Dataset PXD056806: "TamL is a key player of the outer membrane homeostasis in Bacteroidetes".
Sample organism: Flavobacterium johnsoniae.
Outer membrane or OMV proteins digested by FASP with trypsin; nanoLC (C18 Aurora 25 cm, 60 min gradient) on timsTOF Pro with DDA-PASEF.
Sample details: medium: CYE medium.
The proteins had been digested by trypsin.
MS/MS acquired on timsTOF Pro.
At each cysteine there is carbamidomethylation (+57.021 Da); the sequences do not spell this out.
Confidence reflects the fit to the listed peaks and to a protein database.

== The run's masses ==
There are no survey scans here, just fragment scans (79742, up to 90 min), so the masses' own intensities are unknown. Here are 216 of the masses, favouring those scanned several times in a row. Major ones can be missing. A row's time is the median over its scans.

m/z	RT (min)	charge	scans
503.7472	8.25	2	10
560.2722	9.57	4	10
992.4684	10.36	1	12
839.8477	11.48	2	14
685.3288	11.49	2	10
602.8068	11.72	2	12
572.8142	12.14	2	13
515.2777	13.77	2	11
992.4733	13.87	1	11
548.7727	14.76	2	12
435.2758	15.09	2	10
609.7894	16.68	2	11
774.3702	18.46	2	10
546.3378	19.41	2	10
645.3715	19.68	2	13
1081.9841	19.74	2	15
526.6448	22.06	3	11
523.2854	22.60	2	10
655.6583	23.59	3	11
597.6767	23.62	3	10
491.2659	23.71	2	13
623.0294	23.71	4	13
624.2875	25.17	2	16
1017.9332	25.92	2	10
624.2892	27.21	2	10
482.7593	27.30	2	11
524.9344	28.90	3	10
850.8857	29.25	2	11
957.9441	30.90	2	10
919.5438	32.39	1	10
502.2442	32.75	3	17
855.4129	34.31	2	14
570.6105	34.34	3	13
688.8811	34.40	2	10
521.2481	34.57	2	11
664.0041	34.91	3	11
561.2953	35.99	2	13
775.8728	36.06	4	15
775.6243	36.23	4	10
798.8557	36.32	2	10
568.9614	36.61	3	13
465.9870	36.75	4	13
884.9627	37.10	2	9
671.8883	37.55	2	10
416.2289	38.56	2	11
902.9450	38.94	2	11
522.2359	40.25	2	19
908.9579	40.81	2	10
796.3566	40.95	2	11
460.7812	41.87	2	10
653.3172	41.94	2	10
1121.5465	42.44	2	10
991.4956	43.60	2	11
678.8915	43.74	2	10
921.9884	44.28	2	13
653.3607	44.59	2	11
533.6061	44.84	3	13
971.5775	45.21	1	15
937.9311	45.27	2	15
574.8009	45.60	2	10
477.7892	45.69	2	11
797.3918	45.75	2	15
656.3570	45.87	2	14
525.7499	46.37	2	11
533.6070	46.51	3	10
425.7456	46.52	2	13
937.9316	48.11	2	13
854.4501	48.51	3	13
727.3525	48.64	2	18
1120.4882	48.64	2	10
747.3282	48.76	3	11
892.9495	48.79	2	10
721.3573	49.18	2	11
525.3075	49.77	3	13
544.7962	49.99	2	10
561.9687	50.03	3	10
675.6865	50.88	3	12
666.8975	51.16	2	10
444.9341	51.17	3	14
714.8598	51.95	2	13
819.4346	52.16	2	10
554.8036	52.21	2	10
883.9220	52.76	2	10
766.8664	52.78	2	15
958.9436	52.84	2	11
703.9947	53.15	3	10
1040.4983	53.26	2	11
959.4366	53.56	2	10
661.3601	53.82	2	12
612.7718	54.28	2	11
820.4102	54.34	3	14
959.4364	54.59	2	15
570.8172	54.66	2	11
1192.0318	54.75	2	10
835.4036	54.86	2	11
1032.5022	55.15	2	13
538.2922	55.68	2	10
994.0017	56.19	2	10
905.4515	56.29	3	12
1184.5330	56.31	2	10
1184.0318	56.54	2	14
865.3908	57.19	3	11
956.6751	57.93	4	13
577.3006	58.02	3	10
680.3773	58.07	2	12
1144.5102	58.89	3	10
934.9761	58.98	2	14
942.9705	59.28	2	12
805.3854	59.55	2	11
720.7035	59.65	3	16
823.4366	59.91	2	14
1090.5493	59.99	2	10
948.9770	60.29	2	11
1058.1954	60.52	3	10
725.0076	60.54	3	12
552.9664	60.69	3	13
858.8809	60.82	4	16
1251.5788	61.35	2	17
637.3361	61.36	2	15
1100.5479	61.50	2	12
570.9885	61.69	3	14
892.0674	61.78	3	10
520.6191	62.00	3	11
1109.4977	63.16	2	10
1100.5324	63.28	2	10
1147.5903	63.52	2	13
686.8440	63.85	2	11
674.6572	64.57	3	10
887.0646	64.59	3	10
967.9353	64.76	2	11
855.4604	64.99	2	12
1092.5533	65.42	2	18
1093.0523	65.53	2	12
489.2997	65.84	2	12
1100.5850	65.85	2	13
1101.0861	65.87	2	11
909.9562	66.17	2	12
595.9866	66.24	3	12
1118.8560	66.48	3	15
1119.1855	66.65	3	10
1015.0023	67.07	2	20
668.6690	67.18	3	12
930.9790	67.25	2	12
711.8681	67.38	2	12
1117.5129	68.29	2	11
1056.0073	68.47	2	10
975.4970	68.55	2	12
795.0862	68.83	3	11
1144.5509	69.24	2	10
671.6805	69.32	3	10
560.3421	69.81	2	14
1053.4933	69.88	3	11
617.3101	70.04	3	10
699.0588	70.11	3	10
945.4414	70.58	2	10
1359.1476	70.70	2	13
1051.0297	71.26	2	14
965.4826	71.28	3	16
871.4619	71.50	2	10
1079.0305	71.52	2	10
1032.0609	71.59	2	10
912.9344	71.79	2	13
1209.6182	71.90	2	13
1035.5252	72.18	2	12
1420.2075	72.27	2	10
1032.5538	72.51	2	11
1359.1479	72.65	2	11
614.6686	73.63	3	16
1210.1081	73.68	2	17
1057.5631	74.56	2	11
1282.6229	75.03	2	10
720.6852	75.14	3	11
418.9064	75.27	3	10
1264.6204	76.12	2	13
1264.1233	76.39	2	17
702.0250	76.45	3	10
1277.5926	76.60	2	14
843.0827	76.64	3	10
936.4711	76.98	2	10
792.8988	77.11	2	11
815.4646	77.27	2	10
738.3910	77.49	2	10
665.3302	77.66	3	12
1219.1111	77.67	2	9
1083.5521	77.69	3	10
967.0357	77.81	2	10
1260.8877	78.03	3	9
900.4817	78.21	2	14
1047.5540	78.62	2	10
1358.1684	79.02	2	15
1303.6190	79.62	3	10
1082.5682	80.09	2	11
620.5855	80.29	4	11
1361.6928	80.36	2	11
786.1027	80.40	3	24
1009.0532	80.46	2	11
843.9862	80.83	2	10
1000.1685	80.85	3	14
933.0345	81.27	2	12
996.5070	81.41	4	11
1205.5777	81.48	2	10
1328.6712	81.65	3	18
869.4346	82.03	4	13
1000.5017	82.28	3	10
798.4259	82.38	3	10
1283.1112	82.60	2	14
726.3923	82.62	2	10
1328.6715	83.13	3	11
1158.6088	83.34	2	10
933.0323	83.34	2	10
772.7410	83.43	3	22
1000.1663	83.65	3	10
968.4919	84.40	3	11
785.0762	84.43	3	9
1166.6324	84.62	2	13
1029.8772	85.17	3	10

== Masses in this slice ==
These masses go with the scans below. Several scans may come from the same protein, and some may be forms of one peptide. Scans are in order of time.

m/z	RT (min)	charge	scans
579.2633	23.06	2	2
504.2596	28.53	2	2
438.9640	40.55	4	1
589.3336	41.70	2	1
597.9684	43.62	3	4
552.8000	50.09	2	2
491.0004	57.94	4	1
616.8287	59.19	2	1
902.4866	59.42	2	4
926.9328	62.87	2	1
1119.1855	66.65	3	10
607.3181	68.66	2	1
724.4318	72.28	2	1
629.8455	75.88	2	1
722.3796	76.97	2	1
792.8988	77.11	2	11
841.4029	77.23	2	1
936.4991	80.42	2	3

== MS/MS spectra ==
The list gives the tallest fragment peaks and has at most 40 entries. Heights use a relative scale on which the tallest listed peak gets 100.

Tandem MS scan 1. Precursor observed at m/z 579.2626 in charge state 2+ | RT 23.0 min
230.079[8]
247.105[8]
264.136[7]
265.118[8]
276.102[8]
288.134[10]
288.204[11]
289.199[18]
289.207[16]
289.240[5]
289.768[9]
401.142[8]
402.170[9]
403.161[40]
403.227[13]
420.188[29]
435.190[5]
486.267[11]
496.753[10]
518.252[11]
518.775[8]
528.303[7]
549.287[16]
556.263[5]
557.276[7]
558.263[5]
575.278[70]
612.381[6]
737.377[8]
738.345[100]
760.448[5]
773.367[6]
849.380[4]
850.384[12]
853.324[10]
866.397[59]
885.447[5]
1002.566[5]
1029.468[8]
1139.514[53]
Rank 1: QYQYGDDIR
Chance of being right: 99%
Peak labels: 264.136 [a2] | 288.204 [y2] | 402.170 [b3-H2O] | 403.161 [b3-NH3] | 403.227 [y3] | 420.188 [b3] | 518.252 [y4] | 557.276 [y5-H2O] | 575.278 [y5] | 738.345 [y6] | 849.380 [y7-NH3] | 866.397 [y7] | 1029.468 [y8]

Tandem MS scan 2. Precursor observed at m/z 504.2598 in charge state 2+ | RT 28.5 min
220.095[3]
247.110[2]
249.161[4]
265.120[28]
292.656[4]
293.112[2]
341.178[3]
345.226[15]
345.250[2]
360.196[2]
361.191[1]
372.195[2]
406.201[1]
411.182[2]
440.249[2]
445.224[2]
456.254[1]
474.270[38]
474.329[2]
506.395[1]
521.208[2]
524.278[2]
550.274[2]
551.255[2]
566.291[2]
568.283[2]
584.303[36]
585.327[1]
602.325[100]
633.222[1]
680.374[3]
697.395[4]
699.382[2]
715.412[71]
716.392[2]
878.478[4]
Rank 1: EYIQEGLR
Chance of being right: 99%
Peak labels: 265.120 [a2] | 293.112 [b2] | 345.226 [y3] | 406.201 [b3] | 456.254 [y4-H2O] | 474.270 [y4] | 602.325 [y5] | 715.412 [y6] | 878.478 [y7]

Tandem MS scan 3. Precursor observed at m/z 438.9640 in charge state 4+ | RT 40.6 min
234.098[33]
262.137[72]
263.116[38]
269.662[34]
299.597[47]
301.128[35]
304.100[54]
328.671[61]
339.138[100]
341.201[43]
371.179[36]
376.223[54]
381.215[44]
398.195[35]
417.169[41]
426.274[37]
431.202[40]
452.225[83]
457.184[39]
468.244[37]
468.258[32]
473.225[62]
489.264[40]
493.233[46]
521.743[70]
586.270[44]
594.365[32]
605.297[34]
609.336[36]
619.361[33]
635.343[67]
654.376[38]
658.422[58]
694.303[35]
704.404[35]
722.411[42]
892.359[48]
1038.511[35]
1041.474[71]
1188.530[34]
Rank 1: LSNHIFSGEYHSSFK
Chance of being right: 99%
Peak labels: 381.215 [y3] | 452.225 [b4] | 468.244 [y4] | 493.233 [b9++] | 605.297 [y5] | 1041.474 [y9] | 1188.530 [y10]

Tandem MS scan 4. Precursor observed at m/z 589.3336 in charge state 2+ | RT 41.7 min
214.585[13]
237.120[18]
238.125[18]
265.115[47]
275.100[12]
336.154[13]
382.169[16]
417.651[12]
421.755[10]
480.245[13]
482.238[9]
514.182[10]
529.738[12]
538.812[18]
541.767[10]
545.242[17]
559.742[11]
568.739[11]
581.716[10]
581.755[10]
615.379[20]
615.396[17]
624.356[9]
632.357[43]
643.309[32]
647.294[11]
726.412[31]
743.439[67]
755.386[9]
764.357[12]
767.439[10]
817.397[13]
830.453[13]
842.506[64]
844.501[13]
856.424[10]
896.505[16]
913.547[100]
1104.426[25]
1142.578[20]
Rank 1: TYAVQVNGVVK
Chance of being right: 99%
Peak labels: 237.120 [a2] | 265.115 [b2] | 336.154 [b3] | 421.755 [y8++] | 538.812 [y10++] | 615.379 [y6] | 726.412 [y7-NH3] | 743.439 [y7] | 842.506 [y8] | 896.505 [y9-NH3] | 913.547 [y9]

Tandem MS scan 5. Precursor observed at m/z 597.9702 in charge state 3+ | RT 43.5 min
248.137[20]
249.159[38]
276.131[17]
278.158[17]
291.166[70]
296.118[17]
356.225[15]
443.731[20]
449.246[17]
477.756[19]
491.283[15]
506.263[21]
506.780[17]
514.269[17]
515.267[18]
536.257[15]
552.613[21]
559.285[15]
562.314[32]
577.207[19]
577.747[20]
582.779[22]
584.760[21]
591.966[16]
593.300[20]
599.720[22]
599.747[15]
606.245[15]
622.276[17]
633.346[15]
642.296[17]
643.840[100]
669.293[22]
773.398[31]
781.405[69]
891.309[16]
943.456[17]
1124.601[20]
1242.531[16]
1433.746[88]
Rank 1: TEQFYLGGKYNTVSGK
Chance of being right: 90%
Peak labels: 291.166 [y3] | 491.283 [y5] | 562.314 [y11++] | 591.966 [precursor-H2O+++] | 643.840 [y12++] | 669.293 [b5] | 781.405 [y14++] | 1433.746 [y13]

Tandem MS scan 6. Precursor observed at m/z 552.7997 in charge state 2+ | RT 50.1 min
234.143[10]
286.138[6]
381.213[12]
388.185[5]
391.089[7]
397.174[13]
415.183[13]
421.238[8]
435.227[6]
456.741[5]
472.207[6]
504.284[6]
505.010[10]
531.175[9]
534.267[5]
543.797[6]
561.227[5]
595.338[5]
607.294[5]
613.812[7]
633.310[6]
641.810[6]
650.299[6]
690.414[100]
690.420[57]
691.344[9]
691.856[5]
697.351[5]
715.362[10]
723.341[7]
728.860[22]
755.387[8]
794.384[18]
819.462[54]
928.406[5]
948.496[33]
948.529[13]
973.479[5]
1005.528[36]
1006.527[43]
Rank 1: VGEEPVLFSK
Chance of being right: 99%
Peak labels: 234.143 [y2] | 286.138 [b3] | 381.213 [y3] | 397.174 [b4-H2O] | 415.183 [b4] | 543.797 [precursor-H2O++] | 690.420 [y6] | 819.462 [y7] | 948.496 [y8] | 1005.528 [y9] | 1006.527 [y9 iso1]

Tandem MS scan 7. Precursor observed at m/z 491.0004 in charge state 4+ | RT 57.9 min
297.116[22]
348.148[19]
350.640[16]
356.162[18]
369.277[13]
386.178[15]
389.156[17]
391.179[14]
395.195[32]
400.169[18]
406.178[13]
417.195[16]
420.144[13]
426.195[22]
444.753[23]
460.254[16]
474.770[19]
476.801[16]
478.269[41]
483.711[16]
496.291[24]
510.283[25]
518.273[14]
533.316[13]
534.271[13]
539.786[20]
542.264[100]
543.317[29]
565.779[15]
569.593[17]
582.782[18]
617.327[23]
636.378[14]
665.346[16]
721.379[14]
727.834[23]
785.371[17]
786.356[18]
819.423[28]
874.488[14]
Rank 1: KVTVDKFEASAGWFM(ox)TK
Chance of being right: 90%
Peak labels: 356.162 [y5-NH3++] | 395.195 [y3] | 478.269 [y4-CH4SO] | 542.264 [y4] | 543.317 [b5] | 617.327 [b12++] | 785.371 [y6]

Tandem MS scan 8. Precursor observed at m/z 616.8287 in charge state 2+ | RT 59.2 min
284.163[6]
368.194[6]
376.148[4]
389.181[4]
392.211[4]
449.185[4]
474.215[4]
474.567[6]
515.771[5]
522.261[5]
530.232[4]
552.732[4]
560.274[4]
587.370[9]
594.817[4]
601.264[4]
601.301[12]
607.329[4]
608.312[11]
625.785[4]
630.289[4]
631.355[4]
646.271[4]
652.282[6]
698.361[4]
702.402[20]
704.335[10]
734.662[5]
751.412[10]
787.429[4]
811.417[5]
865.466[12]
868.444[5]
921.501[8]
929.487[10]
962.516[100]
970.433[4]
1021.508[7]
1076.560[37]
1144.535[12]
Rank 1: VGNPYDLDVIK
Chance of being right: 99%
Peak labels: 368.194 [b4] | 376.148 [PYD internal] | 587.370 [y5] | 608.312 [precursor-NH3++] | 702.402 [y6] | 865.466 [y7] | 962.516 [y8] | 1076.560 [y9]

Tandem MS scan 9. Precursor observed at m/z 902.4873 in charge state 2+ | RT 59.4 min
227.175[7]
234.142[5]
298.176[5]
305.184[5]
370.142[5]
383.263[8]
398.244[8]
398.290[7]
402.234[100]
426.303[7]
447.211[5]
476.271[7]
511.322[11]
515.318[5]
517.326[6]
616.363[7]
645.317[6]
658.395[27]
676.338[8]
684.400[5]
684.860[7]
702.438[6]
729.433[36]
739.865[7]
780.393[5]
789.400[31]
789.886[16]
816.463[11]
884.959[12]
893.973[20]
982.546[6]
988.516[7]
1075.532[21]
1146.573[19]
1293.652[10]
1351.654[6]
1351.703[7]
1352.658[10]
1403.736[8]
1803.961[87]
Rank 1: LIVGAGFASGNSNTLPASK
Chance of being right: 99%
Peak labels: 227.175 [b2] | 234.142 [y2] | 305.184 [y3] | 383.263 [b4] | 402.234 [y4] | 511.322 [b6] | 515.318 [y5] | 616.363 [y6] | 658.395 [b7] | 729.433 [b8] | 739.865 [y16++] | 780.393 [y17-H2O++] | 789.400 [y17++] | 816.463 [b9] | 893.973 [precursor-NH3++] | 988.516 [y10] | 1075.532 [y11] | 1146.573 [y12] | 1293.652 [y13] | 1803.961 [precursor]

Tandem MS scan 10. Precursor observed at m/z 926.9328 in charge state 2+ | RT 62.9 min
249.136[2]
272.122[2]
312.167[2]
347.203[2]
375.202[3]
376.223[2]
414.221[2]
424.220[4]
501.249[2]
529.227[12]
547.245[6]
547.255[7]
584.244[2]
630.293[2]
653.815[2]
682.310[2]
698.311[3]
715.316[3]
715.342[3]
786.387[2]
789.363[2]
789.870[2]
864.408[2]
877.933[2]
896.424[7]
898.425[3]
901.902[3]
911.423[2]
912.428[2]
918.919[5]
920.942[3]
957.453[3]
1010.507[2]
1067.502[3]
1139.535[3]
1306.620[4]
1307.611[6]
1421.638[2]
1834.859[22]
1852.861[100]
Rank 1: QFVGDPAAGNPNNFYGGK
Chance of being right: 90%
Peak labels: 272.122 [VGD internal] | 347.203 [a3] | 375.202 [b3] | 414.221 [b4-H2O] | 424.220 [y4] | 547.255 [b5] | 653.815 [y13++] | 698.311 [b7-NH3] | 715.342 [b7] | 786.387 [b8] | 789.363 [y16++] | 789.870 [y16++ iso1] | 896.424 [y8] | 957.453 [b10] | 1067.502 [y10] | 1306.620 [y13] | 1421.638 [y14] | 1852.861 [precursor]

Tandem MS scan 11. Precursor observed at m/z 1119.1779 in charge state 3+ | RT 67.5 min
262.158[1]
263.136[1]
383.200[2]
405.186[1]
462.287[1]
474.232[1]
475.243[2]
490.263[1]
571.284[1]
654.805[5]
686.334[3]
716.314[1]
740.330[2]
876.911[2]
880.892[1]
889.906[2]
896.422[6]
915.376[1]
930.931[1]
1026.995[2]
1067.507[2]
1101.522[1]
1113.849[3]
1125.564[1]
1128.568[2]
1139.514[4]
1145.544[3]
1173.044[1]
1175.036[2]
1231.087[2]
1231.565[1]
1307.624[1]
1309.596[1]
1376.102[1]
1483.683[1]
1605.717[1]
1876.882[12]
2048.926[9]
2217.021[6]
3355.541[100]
Rank 1: LNYVNQNYKDYSQFVGDPAAGN(deam)PNNFYGGK
Chance of being right: 55%
Peak labels: 490.263 [b4] | 571.284 [y5] | 740.330 [y15++] | 880.892 [b14-NH3++] | 896.422 [y8] | 1139.514 [y11] | 1173.044 [b21++] | 1307.624 [y13] | 1876.882 [b15] | 2048.926 [b17] | 2217.021 [b19] | 3355.541 [precursor]

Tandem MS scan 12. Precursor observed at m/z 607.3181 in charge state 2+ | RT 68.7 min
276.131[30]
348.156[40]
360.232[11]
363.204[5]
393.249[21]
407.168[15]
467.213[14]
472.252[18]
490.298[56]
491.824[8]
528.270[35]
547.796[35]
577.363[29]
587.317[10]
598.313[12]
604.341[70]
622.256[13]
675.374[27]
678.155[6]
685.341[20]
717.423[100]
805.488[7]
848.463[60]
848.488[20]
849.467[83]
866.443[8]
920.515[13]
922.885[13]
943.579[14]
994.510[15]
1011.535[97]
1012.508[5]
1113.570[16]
Rank 1: TTYMINPFVK
Chance of being right: 99%
Peak labels: 348.156 [b3-H2O] | 393.249 [y3] | 472.252 [INPF internal] | 490.298 [y4] | 587.317 [y5-NH3] | 598.313 [precursor-H2O++] | 604.341 [y5] | 717.423 [y6] | 848.463 [y7]

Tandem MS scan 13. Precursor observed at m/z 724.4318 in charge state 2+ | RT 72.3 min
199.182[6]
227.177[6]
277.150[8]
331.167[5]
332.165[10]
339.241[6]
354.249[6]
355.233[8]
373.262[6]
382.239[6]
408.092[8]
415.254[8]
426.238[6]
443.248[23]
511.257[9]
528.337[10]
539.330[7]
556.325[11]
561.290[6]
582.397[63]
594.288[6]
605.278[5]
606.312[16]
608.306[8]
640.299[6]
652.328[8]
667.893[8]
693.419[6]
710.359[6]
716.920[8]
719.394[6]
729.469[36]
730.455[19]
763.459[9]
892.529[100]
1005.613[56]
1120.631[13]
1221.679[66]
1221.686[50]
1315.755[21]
Rank 1: LITDIYFPIKPK
Chance of being right: 99%
Peak labels: 199.182 [a2] | 227.177 [b2] | 339.241 [PIK internal] | 354.249 [y3-H2O] | 355.233 [y3-NH3] | 415.254 [a4] | 443.248 [b4] | 528.337 [a5] | 556.325 [b5] | 582.397 [y5] | 667.893 [y11++] | 719.394 [b6] | 729.469 [y6] | 892.529 [y7] | 1005.613 [y8] | 1120.631 [y9] | 1221.686 [y10]

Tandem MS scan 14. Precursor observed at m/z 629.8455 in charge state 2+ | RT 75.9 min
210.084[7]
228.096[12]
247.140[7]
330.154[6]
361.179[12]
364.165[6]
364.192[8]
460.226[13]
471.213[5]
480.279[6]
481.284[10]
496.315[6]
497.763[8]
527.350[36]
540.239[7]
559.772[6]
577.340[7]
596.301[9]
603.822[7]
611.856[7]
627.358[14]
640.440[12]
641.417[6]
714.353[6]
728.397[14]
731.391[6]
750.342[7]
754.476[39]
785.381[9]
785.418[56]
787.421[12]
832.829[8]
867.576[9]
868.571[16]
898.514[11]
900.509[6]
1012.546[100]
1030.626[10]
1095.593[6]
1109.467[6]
Rank 1: FVNLGTFSFVK
Chance of being right: 99%
Peak labels: 247.140 [b2] | 480.279 [y4] | 497.763 [y9-H2O++] | 627.358 [y5] | 728.397 [y6] | 785.418 [y7] | 898.514 [y8] | 1012.546 [y9]

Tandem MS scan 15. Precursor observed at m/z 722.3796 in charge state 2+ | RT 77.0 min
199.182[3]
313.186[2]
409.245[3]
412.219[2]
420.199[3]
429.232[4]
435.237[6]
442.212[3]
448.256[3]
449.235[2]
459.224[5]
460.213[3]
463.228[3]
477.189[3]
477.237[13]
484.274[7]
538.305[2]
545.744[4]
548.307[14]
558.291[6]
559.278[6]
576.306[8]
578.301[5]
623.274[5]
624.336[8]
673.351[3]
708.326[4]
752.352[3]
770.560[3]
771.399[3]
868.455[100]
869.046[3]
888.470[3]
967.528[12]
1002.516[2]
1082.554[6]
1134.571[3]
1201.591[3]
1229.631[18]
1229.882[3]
Rank 1: TIFDVPFSQYVK
Chance of being right: 99%
Peak labels: 409.245 [y3] | 459.224 [b4-H2O] | 477.237 [b4] | 484.274 [y8++] | 548.307 [a5] | 558.291 [b5-H2O] | 576.306 [b5] | 624.336 [y5] | 673.351 [b6] | 771.399 [y6] | 868.455 [y7] | 967.528 [y8] | 1082.554 [y9] | 1229.631 [y10]

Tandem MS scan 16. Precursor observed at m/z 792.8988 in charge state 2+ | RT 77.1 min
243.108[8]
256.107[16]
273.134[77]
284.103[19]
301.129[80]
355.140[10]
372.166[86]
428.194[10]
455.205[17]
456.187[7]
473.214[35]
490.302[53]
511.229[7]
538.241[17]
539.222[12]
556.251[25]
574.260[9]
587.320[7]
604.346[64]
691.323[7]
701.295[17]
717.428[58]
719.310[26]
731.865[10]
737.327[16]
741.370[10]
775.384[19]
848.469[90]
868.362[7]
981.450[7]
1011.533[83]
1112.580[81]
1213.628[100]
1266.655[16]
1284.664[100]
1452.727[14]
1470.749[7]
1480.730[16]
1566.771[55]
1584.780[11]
Relative to scan 12, the neutral mass is about 371.16 Da heavier. Shared peaks include that scan's y4, y5, y6 and y7.
Rank 1: NWATTYMINPFVK
Chance of being right: 99%
Peak labels: 273.134 [a2] | 284.103 [b2-NH3] | 301.129 [b2] | 355.140 [b3-NH3] | 372.166 [b3] | 455.205 [b4-H2O] | 456.187 [b4-NH3] | 473.214 [b4] | 490.302 [y4] | 556.251 [b5-H2O] | 574.260 [b5] | 587.320 [y5-NH3] | 604.346 [y5] | 717.428 [y6] | 719.310 [b6-H2O] | 737.327 [b6] | 848.469 [y7] | 868.362 [b7] | 981.450 [b8] | 1011.533 [y8] | 1112.580 [y9] | 1213.628 [y10] | 1266.655 [y11-H2O] | 1284.664 [y11] | 1452.727 [y12-H2O] | 1470.749 [y12] | 1584.780 [precursor]

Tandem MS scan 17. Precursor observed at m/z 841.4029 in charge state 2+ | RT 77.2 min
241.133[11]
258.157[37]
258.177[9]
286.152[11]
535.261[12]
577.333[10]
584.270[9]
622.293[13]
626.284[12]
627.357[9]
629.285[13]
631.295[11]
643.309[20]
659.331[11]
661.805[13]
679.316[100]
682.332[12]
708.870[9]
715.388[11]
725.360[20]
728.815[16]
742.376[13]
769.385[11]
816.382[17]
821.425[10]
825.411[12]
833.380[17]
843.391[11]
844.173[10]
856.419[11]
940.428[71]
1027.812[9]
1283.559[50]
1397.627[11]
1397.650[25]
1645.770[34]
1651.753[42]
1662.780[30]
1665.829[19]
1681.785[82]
Rank 1: WVIDDINFGSSSWR
Chance of being right: 99%
Peak labels: 258.157 [a2] | 286.152 [b2] | 535.261 [y4] | 622.293 [y5] | 629.285 [b5] | 679.316 [y6] | 742.376 [b6] | 856.419 [b7] | 940.428 [y8] | 1283.559 [y11] | 1681.785 [precursor]

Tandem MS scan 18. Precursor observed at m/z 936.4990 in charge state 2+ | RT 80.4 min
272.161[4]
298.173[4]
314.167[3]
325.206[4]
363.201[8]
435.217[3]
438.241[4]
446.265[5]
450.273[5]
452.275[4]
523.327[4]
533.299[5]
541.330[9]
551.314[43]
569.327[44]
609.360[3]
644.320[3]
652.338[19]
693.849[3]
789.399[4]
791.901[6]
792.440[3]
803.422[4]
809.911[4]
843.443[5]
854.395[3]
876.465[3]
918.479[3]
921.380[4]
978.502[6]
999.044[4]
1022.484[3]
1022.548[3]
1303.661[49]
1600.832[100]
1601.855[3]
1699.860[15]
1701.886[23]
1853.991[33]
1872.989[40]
Rank 1: none found

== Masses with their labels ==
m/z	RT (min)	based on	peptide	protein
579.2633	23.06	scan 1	QYQYGDDIR	VWFA domain-containing protein (A0A1M5S2Z8)
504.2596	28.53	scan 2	EYIQEGLR	RagB/SusD domain protein (A5FFU9)
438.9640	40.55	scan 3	LSNHIFSGEYHSSFK	VWFA domain-containing protein (A0A1M5S2Z8)
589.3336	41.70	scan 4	TYAVQVNGVVK	Polyketide cyclase / dehydrase and lipid transport (A0A1M5J055)
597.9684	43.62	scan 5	TEQFYLGGKYNTVSGK	Porin (A5FJ03)
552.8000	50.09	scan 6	VGEEPVLFSK	Surface antigen (D15) (A5FIP1)
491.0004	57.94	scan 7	KVTVDKFEASAGWFM(ox)TK	Porin (A5FJ03)
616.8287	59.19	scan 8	VGNPYDLDVIK	Surface antigen (D15) (A5FIP1)
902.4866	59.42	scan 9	LIVGAGFASGNSNTLPASK	Surface antigen (D15) (A5FIP1)
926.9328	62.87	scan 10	QFVGDPAAGNPNNFYGGK	Porin (A5FJ03)
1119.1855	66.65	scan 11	LNYVNQNYKDYSQFVGDPAAGN(deam)PNNFYGGK (uncertain)	Porin (A5FJ03), if the peptide is right
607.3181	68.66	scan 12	TTYMINPFVK	Porin (A5FJ03)
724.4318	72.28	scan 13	LITDIYFPIKPK	Polyketide cyclase / dehydrase and lipid transport (A0A1M5J055)
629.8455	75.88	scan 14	FVNLGTFSFVK	Surface antigen (D15) (A5FIP1)
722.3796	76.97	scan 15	TIFDVPFSQYVK	Surface antigen (D15) (A5FIP1)
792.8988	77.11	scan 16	NWATTYMINPFVK	Porin (A5FJ03)
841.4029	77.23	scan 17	WVIDDINFGSSSWR	Surface antigen (D15) (A5FIP1)
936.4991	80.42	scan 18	unassigned	-

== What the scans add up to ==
- Scans 1 and 3: 2 peptides of VWFA domain-containing protein (SAMN05444388_10998, A0A1M5S2Z8). These scans cover residues 20-34 and 45-53 of its 287 residues.
- Scans 4 and 13: 2 peptides of Polyketide cyclase / dehydrase and lipid transport (SAMN05444388_102329, A0A1M5J055). These scans cover residues 178-188 and 329-340 of its 393 residues.
- Scans 5, 7, 10, 12 and 16: 5 peptides of Porin (Fjoh_1779, A5FJ03). These scans cover residues 344-356, 397-412, 420-436 and 454-471 of its 483 residues. Scan 11 may belong here too.
- Scans 6, 8, 9, 14, 15 and 17: 6 peptides of Surface antigen (D15) (Fjoh_1900, A5FIP1). These scans cover residues 106-115, 191-201, 324-334, 568-579, 600-618 and 745-758 of its 772 residues.